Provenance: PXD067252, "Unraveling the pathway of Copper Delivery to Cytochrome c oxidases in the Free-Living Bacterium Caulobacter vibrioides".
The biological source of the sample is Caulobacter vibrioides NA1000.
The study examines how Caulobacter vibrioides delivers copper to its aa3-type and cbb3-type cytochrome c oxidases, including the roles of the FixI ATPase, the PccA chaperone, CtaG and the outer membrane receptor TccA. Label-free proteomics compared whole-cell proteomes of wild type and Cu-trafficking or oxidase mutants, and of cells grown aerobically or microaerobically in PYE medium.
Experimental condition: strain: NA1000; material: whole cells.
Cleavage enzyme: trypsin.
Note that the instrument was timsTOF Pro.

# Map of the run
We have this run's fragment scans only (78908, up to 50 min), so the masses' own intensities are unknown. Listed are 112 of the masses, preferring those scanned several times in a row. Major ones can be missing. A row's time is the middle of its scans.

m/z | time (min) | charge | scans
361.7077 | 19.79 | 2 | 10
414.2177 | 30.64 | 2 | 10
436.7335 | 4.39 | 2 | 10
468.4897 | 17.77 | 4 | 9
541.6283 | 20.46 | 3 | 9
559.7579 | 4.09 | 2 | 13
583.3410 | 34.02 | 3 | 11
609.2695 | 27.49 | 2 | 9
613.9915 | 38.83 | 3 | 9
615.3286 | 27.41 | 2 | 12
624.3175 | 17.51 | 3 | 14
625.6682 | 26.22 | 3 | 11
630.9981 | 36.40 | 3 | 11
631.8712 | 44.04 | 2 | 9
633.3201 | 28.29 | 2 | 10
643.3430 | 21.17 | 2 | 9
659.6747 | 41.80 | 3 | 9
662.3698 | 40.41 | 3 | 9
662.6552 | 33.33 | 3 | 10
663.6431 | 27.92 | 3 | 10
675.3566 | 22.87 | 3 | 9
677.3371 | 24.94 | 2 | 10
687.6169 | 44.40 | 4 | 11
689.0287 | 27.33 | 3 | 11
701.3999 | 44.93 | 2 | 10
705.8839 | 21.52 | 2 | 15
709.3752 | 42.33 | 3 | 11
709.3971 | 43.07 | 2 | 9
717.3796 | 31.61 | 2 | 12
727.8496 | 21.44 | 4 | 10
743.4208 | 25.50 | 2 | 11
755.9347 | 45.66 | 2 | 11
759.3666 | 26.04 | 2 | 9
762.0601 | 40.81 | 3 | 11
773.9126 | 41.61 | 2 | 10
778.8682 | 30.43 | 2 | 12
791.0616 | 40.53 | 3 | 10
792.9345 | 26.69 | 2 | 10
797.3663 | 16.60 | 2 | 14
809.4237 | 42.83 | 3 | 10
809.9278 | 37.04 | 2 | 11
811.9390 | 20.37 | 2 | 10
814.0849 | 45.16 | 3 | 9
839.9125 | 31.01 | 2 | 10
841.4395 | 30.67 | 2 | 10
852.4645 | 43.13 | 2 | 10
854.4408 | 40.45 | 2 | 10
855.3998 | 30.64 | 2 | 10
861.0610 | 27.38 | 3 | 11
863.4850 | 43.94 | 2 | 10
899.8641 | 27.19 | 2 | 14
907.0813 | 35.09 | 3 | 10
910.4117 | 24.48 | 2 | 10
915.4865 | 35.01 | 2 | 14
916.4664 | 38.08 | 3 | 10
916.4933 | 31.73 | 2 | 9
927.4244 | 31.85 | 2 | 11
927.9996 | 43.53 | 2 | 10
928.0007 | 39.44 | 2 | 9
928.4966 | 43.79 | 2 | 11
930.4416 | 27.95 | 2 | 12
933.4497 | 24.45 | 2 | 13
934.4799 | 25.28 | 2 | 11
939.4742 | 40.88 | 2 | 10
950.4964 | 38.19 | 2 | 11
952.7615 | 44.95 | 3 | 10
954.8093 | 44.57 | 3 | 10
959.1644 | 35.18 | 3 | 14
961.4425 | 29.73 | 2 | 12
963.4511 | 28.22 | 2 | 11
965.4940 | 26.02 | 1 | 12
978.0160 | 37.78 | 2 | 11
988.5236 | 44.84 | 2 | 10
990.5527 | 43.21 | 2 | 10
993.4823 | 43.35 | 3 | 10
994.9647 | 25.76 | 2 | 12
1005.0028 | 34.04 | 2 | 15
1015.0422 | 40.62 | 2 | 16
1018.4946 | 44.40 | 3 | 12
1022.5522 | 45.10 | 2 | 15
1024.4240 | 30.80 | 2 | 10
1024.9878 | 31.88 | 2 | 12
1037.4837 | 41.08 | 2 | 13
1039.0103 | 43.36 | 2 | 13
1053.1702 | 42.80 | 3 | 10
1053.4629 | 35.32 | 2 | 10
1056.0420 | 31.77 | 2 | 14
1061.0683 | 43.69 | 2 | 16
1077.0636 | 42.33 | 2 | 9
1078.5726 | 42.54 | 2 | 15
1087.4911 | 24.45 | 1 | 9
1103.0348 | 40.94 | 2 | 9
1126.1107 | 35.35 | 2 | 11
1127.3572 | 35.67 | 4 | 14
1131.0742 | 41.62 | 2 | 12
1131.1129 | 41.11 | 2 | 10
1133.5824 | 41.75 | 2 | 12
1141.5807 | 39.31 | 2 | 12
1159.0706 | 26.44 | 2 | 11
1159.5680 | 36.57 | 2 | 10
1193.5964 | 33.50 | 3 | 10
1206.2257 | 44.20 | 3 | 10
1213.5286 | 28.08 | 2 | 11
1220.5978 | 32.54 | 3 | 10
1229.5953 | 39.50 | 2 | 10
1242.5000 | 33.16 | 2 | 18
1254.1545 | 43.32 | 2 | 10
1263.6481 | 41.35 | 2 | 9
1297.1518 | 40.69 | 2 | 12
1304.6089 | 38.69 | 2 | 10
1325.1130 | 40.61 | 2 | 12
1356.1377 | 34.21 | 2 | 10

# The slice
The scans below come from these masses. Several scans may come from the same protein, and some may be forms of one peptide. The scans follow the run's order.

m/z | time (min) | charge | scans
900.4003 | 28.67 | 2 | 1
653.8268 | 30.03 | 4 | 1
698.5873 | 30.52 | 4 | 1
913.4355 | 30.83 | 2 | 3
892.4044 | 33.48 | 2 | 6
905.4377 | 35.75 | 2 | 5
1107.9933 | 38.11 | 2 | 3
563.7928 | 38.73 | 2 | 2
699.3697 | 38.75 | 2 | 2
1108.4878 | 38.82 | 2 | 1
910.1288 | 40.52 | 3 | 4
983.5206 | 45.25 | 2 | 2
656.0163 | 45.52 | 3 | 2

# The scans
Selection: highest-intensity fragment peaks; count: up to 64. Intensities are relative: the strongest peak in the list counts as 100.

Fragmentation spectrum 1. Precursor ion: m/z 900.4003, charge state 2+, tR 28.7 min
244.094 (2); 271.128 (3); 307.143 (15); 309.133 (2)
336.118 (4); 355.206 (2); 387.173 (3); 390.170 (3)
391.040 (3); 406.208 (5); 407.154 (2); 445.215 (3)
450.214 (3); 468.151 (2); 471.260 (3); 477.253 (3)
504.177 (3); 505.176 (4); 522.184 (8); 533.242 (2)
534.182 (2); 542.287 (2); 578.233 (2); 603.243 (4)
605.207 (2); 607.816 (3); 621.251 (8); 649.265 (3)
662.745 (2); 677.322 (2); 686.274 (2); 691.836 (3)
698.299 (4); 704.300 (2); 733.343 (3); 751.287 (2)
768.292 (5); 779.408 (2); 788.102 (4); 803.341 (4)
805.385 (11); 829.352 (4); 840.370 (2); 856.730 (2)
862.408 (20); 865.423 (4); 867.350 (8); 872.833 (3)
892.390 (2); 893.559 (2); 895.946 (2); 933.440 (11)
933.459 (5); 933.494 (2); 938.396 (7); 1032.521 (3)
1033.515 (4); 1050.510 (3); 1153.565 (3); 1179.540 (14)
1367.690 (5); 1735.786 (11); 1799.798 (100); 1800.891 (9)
Assignment: YGDADVM[Oxidation]VAGGAEAAVC[Carbamidomethyl]K
Assignment confidence: 0.99
From: 3-oxoacyl-[acyl-carrier-protein] synthase 2 (CCNA_01750, A0A0H3CA77)
Identified fragments:
244.09 → int GDA
307.14 → y2
336.12 → b3
406.21 → y3
407.15 → b4
477.25 → y4
504.18 → b5-H2O
522.18 → b5
603.24 → b6-H2O
621.25 → b6
677.32 → y6
768.29 → b7
805.39 → y8
862.41 → y9
867.35 → b8
933.44 → y10
938.40 → b9
1032.52 → y11
1179.54 → y12
1799.80 → p

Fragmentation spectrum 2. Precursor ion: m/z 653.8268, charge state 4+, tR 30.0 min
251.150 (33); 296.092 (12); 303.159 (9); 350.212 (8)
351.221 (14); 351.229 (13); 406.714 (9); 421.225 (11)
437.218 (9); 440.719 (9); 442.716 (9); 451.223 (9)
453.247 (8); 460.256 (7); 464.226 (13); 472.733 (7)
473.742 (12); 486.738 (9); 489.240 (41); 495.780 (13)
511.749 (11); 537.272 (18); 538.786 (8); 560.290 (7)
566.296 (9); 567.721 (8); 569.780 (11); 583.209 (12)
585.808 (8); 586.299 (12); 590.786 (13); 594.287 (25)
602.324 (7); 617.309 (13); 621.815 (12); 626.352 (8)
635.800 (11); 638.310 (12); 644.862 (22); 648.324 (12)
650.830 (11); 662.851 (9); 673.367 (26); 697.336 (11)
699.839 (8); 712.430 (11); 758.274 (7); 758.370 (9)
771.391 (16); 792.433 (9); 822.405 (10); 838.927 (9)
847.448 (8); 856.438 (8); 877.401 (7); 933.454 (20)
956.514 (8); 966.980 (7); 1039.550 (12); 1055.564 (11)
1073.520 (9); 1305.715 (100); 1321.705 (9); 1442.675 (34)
Assignment: YGFKGPNHAVVTAC[Carbamidomethyl]ATGAHAIGDAAR
Assignment confidence: 0.90
From: 3-oxoacyl-[acyl-carrier-protein] synthase 2 (CCNA_01750, A0A0H3CA77)
Identified fragments:
451.22 → b8²⁺
486.74 → b9²⁺
489.24 → y5
511.75 → y11-NH3²⁺
585.81 → b11²⁺
602.32 → y6
635.80 → y13²⁺
662.85 → b13-H2O²⁺
673.37 → y7
771.39 → y16²⁺
856.44 → y18²⁺
1442.68 → y15

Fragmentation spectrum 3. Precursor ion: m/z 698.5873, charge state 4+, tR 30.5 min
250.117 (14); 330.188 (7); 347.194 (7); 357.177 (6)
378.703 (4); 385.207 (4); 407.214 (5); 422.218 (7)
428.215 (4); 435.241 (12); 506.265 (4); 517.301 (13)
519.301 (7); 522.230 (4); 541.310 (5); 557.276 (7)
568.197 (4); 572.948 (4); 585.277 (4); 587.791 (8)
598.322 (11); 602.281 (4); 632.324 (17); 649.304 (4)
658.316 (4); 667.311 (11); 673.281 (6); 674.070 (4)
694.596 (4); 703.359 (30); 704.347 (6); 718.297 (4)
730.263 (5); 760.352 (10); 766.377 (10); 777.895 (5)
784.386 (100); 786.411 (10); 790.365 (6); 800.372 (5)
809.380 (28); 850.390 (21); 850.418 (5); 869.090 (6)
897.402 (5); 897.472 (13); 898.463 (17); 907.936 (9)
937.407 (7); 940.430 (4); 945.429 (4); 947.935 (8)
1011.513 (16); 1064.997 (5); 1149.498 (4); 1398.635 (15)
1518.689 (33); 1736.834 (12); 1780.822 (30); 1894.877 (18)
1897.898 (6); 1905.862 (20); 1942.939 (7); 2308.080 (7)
Assignment: DAGLKPSDINYVNAHGTSTM[Oxidation]ADGIEAK
Assignment confidence: 0.99
From: 3-oxoacyl-[acyl-carrier-protein] synthase 2 (CCNA_01750, A0A0H3CA77)
Identified fragments:
347.19 → y3
357.18 → b4
422.22 → int VNAH
428.22 → int KPSD
506.27 → b10²⁺
517.30 → y5
587.79 → b11²⁺
632.32 → y6
667.31 → y13²⁺
703.36 → y7
766.38 → b8-H2O
784.39 → b8
800.37 → y16-H2O²⁺
809.38 → y16²⁺
850.39 → y8
869.09 → y25³⁺
897.47 → b9
947.94 → y18²⁺
1011.51 → b10
1518.69 → y15
1736.83 → b17-NH3
1780.82 → y17
1894.88 → y18

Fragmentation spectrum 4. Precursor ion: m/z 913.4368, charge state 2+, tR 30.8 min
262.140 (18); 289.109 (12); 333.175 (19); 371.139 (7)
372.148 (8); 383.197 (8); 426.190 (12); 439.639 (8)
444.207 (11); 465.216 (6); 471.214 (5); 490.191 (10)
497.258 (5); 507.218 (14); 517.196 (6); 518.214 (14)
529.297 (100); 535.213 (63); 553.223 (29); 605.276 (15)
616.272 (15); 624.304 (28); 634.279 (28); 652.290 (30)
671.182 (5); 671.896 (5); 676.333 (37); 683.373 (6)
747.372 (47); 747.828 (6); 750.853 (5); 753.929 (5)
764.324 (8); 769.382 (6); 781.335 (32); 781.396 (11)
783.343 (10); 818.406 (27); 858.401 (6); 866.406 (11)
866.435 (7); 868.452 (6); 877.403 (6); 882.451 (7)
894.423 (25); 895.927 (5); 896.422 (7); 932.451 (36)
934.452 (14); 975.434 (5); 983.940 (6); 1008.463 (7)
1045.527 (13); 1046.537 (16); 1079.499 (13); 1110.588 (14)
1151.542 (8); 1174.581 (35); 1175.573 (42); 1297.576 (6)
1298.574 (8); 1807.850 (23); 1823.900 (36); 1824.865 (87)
Assignment: GGSSTYVEINAAM[Oxidation]PVADK
Assignment confidence: 0.99
From: Porin (CCNA_02741, A0A0H3CBE4)
Identified fragments:
262.14 → y2
289.11 → b4
333.18 → y3
372.15 → b5-H2O
529.30 → y5
535.21 → b6-H2O
553.22 → b6
634.28 → b7-H2O
652.29 → b7
676.33 → y6
683.37 → y7-CH4SO
747.37 → y7
769.38 → y14²⁺
781.34 → b8
818.41 → y8
868.45 → y9-CH4SO
894.42 → b9
932.45 → y9
1008.46 → b10
1045.53 → y10
1046.54 → y10+i
1079.50 → b11
1174.58 → y11
1297.58 → b13
1298.57 → b13+i

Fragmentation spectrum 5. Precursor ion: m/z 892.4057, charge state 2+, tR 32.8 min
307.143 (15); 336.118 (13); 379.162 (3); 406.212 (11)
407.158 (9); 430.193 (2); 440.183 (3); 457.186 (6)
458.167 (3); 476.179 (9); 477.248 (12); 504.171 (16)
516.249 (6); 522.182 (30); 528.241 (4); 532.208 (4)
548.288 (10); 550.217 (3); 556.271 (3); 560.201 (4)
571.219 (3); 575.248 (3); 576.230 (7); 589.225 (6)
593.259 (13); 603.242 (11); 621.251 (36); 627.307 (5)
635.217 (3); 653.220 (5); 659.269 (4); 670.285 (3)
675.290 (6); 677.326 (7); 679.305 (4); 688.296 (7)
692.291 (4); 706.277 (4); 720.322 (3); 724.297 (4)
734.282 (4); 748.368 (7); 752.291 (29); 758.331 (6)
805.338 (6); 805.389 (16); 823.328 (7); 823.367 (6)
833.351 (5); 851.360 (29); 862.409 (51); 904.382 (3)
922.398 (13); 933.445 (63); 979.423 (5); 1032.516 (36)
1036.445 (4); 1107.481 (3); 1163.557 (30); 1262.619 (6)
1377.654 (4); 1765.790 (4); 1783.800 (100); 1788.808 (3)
Relative to scan 1, this peptide measures about 15.99 Da lighter. The peaks in common include scan 1's y2, y3, y4, y6, y8, y9, y10 and y11. Shifted by that mass: scan 1's b7 to 752.29, b8 to 851.36, b9 to 922.40, y12 to 1163.56.
Assignment: YGDADVMVAGGAEAAVC[Carbamidomethyl]K
Assignment confidence: 0.99
From: 3-oxoacyl-[acyl-carrier-protein] synthase 2 (CCNA_01750, A0A0H3CA77)
Identified fragments:
307.14 → y2
336.12 → b3
379.16 → a4
406.21 → y3
407.16 → b4
477.25 → y4
504.17 → b5-H2O
522.18 → b5
548.29 → y5
593.26 → a6
603.24 → b6-H2O
621.25 → b6
677.33 → y6
724.30 → a7
734.28 → b7-H2O
748.37 → y7
752.29 → b7
805.39 → y8
823.37 → a8
833.35 → b8-H2O
851.36 → b8
862.41 → y9
904.38 → b9-H2O
922.40 → b9
933.45 → y10
979.42 → b10
1032.52 → y11
1036.45 → b11
1107.48 → b12
1163.56 → y12
1262.62 → y13
1377.65 → y14
1783.80 → p

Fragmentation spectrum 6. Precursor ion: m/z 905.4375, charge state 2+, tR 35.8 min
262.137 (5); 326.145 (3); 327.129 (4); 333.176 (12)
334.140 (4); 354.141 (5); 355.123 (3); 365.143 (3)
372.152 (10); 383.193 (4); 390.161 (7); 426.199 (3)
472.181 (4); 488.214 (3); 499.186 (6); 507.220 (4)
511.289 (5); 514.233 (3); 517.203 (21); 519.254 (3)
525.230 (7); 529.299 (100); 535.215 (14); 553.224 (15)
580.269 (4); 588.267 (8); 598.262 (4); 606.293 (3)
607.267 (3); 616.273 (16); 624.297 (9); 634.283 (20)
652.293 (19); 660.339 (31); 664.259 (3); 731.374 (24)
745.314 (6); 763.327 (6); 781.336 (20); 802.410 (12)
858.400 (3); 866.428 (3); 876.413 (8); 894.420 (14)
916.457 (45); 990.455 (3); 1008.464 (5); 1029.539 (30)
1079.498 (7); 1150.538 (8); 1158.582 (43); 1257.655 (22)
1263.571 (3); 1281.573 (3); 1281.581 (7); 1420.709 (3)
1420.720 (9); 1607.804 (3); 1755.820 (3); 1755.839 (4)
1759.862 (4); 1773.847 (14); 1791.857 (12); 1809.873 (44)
Compared with scan 4, the neutral mass is about 16.00 Da lighter. Shared peaks include scan 4's b7, b8, b9, b10, b11, y2, y3 and y5. Moved by the same mass: scan 4's b13 to 1281.58, y6 to 660.34, y7 to 731.37, y8 to 802.41, y9 to 916.46.
Assignment: GGSSTYVEINAAMPVADK
Assignment confidence: 0.99
From: Porin (CCNA_02741, A0A0H3CBE4)
Identified fragments:
262.14 → y2
333.18 → y3
372.15 → b5-H2O
383.19 → int PVAD
390.16 → b5
511.29 → y5-H2O
525.23 → a6
529.30 → y5
535.22 → b6-H2O
553.22 → b6
624.30 → a7
634.28 → b7-H2O
652.29 → b7
660.34 → y6
731.37 → y7
763.33 → b8-H2O
781.34 → b8
802.41 → y8
866.43 → a9
876.41 → b9-H2O
894.42 → b9
916.46 → y9
990.46 → b10-H2O
1008.46 → b10
1029.54 → y10
1079.50 → b11
1150.54 → b12
1158.58 → y11
1257.66 → y12
1263.57 → b13-H2O
1281.58 → b13
1420.71 → y13
1809.87 → p

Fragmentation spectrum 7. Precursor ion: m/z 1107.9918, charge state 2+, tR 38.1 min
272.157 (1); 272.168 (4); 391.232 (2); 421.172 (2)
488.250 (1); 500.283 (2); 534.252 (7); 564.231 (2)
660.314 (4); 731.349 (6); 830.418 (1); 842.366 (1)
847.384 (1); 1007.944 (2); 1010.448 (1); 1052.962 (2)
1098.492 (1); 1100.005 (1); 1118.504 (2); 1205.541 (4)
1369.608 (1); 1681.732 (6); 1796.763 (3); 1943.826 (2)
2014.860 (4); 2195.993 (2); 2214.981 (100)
Assignment: ISAFDPTDYSC[Carbamidomethyl]QVAC[Carbamidomethyl]EVPR
Assignment confidence: 0.99
From: 3-oxoacyl-[acyl-carrier-protein] synthase 2 (CCNA_01750, A0A0H3CA77)
Identified fragments:
272.16 → b3
272.17 → y2
421.17 → int SAFD
500.28 → y4
534.25 → b5
564.23 → int PTDYS
660.31 → y5
731.35 → y6
830.42 → y7
847.38 → b8
1007.94 → y17²⁺
1010.45 → b9
1118.50 → y9
1205.54 → y10
1681.73 → y14
1796.76 → y15
1943.83 → b17
2014.86 → y17
2214.98 → p

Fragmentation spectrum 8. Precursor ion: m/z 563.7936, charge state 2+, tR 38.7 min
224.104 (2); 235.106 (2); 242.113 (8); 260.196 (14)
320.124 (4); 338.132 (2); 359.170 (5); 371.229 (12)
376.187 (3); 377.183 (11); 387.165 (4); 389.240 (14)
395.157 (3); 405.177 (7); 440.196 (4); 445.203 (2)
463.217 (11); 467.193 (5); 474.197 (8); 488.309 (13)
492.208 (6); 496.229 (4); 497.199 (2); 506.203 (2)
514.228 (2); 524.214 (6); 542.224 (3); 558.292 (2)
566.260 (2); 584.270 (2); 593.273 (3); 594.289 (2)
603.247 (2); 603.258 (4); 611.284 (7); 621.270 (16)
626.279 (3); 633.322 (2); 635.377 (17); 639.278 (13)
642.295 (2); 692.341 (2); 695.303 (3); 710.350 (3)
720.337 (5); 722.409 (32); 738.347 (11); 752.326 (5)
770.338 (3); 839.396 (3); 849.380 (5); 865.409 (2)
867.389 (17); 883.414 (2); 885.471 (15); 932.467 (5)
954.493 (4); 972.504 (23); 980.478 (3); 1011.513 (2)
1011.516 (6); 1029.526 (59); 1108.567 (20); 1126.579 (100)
Assignment: PGSYSFVELK
Assignment confidence: 0.99
From: Porin (CCNA_02741, A0A0H3CBE4)
Identified fragments:
224.10 → b3-H2O
235.11 → int SF
242.11 → b3
260.20 → y2
320.12 → int SYS-H2O
338.13 → int SYS
371.23 → y3-H2O
376.19 → int FVE
377.18 → a4
387.17 → b4-H2O
389.24 → y3
395.16 → int GSYS
405.18 → b4
463.22 → int SFVE
474.20 → b5-H2O
488.31 → y4
492.21 → b5
611.28 → a6
621.27 → b6-H2O
635.38 → y5
639.28 → b6
710.35 → a7
720.34 → b7-H2O
722.41 → y6
738.35 → b7
839.40 → a8
849.38 → b8-H2O
867.39 → b8
885.47 → y7
954.49 → y8-H2O
972.50 → y8
980.48 → b9
1011.51 → y9-H2O
1029.53 → y9
1126.58 → p

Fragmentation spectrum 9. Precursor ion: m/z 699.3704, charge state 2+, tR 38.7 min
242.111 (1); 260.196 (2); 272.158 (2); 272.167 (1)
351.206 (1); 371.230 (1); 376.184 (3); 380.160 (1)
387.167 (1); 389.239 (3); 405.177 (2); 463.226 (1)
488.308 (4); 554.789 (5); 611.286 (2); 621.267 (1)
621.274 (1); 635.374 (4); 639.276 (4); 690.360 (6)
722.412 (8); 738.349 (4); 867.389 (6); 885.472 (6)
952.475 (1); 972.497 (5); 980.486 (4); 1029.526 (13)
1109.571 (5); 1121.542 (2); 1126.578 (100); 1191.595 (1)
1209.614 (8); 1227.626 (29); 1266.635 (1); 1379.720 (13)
Relative to scan 8, the neutral mass is about 271.15 Da heavier. The peaks in common include that scan's y2, y3, y4, y5, y6, y7, y8 and y9.
Assignment: GLTPGSYSFVELK
Assignment confidence: 0.99
From: Porin (CCNA_02741, A0A0H3CBE4)
Identified fragments:
260.20 → y2
272.16 → b3
351.21 → b4-H2O
371.23 → y3-H2O
376.18 → int FVE
389.24 → y3
405.18 → int PGSY
488.31 → y4
554.79 → y10-H2O²⁺
635.37 → y5
639.28 → int PGSYSF
690.36 → p-H2O²⁺
722.41 → y6
885.47 → y7
972.50 → y8
1029.53 → y9
1126.58 → y10
1209.61 → y11-H2O
1227.63 → y11

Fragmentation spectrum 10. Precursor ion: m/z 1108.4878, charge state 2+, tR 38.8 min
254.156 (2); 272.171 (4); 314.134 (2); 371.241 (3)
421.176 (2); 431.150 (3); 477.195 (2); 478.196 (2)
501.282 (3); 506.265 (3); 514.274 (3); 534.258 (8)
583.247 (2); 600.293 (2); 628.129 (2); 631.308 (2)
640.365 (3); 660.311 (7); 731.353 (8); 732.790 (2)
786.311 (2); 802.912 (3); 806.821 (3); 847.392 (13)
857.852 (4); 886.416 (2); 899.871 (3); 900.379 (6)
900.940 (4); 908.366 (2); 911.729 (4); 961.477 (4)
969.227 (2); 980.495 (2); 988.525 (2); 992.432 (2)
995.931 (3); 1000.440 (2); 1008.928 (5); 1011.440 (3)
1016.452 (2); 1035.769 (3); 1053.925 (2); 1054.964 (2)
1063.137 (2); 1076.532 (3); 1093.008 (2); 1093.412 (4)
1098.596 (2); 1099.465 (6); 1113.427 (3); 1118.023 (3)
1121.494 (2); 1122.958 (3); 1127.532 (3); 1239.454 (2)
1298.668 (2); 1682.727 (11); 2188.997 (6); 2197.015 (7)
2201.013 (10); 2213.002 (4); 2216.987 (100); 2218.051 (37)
Relative to scan 7, this peptide measures about 0.99 Da heavier. Shared peaks include scan 7's b5, b8, y2, y5 and y6. Moved by the same mass: scan 7's y14 to 1682.73.
Assignment: ISAFDPTDYSC[Carbamidomethyl]Q[Deamidated]VAC[Carbamidomethyl]EVPR
Assignment confidence: 0.80
Alternatives: something unlisted (confidence 0.20)
From: 3-oxoacyl-[acyl-carrier-protein] synthase 2 (CCNA_01750, A0A0H3CA77), if the peptide is right
Identified fragments:
272.17 → y2
371.24 → y3
506.27 → a5
534.26 → b5
631.31 → b6
660.31 → y5
731.35 → y6
847.39 → b8
992.43 → b9-H2O
1099.47 → p-H2O²⁺
1682.73 → y14

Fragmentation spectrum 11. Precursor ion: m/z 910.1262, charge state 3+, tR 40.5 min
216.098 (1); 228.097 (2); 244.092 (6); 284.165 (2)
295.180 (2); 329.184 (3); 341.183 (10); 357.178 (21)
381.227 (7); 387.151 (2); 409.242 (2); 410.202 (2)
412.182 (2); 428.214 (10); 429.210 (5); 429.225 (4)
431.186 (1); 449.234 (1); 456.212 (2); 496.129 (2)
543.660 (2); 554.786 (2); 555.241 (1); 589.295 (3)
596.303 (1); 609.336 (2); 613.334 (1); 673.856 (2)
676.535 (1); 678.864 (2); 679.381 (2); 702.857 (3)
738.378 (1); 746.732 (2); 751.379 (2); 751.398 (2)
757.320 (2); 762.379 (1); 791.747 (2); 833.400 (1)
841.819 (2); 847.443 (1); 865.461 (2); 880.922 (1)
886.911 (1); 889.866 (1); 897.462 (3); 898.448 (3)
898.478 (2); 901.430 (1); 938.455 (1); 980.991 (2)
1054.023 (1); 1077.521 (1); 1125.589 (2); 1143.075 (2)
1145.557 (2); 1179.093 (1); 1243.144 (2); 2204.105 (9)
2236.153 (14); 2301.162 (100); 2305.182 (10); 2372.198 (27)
Assignment: DQIAPPTINLDNPDVEVAM[Oxidation]NLAPHK
Assignment confidence: 0.90
From: 3-oxoacyl-[acyl-carrier-protein] synthase 2 (CCNA_01750, A0A0H3CA77)
Identified fragments:
216.10 → a2
244.09 → b2
329.18 → a3
357.18 → b3
381.23 → y3
410.20 → b4-H2O
428.21 → b4
449.23 → y8²⁺
833.40 → y15²⁺
897.46 → y8
938.46 → y17-NH3²⁺
1054.02 → y19²⁺
1243.14 → y23²⁺
2204.11 → y20
2301.16 → y21
2372.20 → y22

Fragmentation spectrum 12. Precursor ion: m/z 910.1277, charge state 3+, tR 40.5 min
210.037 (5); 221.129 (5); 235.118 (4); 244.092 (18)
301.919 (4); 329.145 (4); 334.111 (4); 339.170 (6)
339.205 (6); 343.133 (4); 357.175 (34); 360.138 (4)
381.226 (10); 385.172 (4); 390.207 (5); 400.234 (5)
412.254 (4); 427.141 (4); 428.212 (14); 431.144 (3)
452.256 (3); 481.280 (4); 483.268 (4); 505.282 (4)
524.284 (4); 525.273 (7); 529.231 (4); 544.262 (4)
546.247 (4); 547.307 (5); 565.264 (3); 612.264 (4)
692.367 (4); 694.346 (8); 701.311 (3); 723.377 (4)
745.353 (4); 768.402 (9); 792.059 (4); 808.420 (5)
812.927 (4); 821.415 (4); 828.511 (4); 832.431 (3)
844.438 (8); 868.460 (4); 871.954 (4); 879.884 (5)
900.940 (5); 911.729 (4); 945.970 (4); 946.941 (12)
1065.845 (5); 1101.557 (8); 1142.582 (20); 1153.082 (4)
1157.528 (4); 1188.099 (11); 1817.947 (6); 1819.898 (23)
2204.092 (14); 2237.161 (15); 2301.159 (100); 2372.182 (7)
Same precursor as scan 11 and at about the same time. Shared peaks include that scan's b2, b3, b4, y3, y20, y21 and y22.
Assignment: DQIAPPTINLDNPDVEVAM[Oxidation]NLAPHK
Assignment confidence: 0.90
From: 3-oxoacyl-[acyl-carrier-protein] synthase 2 (CCNA_01750, A0A0H3CA77)
Identified fragments:
235.12 → int PH
244.09 → b2
339.17 → b3-H2O
357.18 → b3
381.23 → y3
428.21 → b4
452.26 → y4
525.27 → b5
723.38 → b7
1142.58 → y21-NH3²⁺
2204.09 → y20
2237.16 → y21-CH4SO
2301.16 → y21
2372.18 → y22

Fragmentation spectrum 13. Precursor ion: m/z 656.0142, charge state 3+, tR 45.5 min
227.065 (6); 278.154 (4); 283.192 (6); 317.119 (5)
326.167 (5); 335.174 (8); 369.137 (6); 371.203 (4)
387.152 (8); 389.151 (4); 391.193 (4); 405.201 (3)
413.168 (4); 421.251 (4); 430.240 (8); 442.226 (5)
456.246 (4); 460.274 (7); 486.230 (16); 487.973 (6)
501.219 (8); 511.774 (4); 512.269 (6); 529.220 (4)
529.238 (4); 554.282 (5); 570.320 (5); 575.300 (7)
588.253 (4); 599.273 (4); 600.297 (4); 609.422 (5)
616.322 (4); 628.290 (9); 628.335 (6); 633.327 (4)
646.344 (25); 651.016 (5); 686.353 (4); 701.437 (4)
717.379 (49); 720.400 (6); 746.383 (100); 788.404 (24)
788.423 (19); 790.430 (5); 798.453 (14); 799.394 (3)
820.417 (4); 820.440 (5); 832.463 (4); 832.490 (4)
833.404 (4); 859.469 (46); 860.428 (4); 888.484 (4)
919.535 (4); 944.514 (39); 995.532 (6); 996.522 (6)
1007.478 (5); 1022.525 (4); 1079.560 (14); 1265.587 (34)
Assignment: RVDDFILYGVAAADEAIK
Assignment confidence: 0.99
From: 3-oxoacyl-[acyl-carrier-protein] synthase 2 (CCNA_01750, A0A0H3CA77)
Identified fragments:
371.20 → b3
387.15 → int AADE
430.24 → b7²⁺
460.27 → y4
486.23 → b4
511.77 → b8²⁺
554.28 → y11²⁺
575.30 → y5
616.32 → b11-H2O²⁺
628.34 → y6-H2O
646.34 → y6
717.38 → y7
746.38 → b6
788.42 → y8
859.47 → b7
944.51 → y10
1022.53 → b8
1079.56 → b9

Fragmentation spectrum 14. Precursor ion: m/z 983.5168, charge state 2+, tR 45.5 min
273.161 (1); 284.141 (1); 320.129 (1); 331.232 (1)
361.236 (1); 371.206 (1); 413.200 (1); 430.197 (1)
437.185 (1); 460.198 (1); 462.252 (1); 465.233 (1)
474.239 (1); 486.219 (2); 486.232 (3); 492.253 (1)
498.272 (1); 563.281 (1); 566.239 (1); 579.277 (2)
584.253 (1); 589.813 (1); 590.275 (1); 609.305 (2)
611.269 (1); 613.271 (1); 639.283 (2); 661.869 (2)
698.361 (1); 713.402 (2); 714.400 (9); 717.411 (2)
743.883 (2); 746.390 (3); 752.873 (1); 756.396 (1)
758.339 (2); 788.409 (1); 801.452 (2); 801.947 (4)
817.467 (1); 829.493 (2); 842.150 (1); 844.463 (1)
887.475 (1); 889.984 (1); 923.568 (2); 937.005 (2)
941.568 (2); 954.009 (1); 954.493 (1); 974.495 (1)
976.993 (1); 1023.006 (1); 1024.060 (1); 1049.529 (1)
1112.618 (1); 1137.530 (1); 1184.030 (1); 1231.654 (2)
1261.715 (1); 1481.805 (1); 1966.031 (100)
Same neutral mass as scan 13, at another charge and at about the same time. The peaks in common include scan 13's b3, b4, b6 and y8.
Assignment: RVDDFILYGVAAADEAIK
Assignment confidence: 0.90
From: 3-oxoacyl-[acyl-carrier-protein] synthase 2 (CCNA_01750, A0A0H3CA77)
Identified fragments:
331.23 → y3
371.21 → b3
486.23 → b4
589.81 → b10²⁺
746.39 → b6
788.41 → y8
887.48 → y9
974.50 → p-H2O²⁺
1231.65 → b11-H2O
1966.03 → p

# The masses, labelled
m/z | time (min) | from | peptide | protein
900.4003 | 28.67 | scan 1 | YGDADVM[Oxidation]VAGGAEAAVC[Carbamidomethyl]K | 3-oxoacyl-[acyl-carrier-protein] synthase 2 (A0A0H3CA77)
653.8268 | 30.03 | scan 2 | YGFKGPNHAVVTAC[Carbamidomethyl]ATGAHAIGDAAR | 3-oxoacyl-[acyl-carrier-protein] synthase 2 (A0A0H3CA77)
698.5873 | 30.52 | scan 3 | DAGLKPSDINYVNAHGTSTM[Oxidation]ADGIEAK | 3-oxoacyl-[acyl-carrier-protein] synthase 2 (A0A0H3CA77)
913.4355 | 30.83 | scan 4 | GGSSTYVEINAAM[Oxidation]PVADK | Porin (A0A0H3CBE4)
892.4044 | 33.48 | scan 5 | YGDADVMVAGGAEAAVC[Carbamidomethyl]K | 3-oxoacyl-[acyl-carrier-protein] synthase 2 (A0A0H3CA77)
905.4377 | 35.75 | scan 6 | GGSSTYVEINAAMPVADK | Porin (A0A0H3CBE4)
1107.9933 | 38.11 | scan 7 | ISAFDPTDYSC[Carbamidomethyl]QVAC[Carbamidomethyl]EVPR | 3-oxoacyl-[acyl-carrier-protein] synthase 2 (A0A0H3CA77)
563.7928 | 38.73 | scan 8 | PGSYSFVELK | Porin (A0A0H3CBE4)
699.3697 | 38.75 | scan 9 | GLTPGSYSFVELK | Porin (A0A0H3CBE4)
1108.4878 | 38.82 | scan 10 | ISAFDPTDYSC[Carbamidomethyl]Q[Deamidated]VAC[Carbamidomethyl]EVPR (uncertain) | 3-oxoacyl-[acyl-carrier-protein] synthase 2 (A0A0H3CA77), if the peptide is right
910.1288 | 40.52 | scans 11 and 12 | DQIAPPTINLDNPDVEVAM[Oxidation]NLAPHK | 3-oxoacyl-[acyl-carrier-protein] synthase 2 (A0A0H3CA77)
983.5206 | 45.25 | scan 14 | RVDDFILYGVAAADEAIK | 3-oxoacyl-[acyl-carrier-protein] synthase 2 (A0A0H3CA77)
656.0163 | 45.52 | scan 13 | RVDDFILYGVAAADEAIK | 3-oxoacyl-[acyl-carrier-protein] synthase 2 (A0A0H3CA77)

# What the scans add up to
- Scans 1, 2, 3, 5, 7, 11, 12, 13 and 14: 6 peptides of 3-oxoacyl-[acyl-carrier-protein] synthase 2 (CCNA_01750, A0A0H3CA77). These scans cover residues 36-54, 82-99, 164-189, 193-210, 304-330 and 373-397 of its 426 residues. Scan 10 may belong here too.
- Scans 4, 6, 8 and 9: 3 peptides of Porin (CCNA_02741, A0A0H3CBE4). These scans cover residues 112-124 and 150-167 of its 230 residues.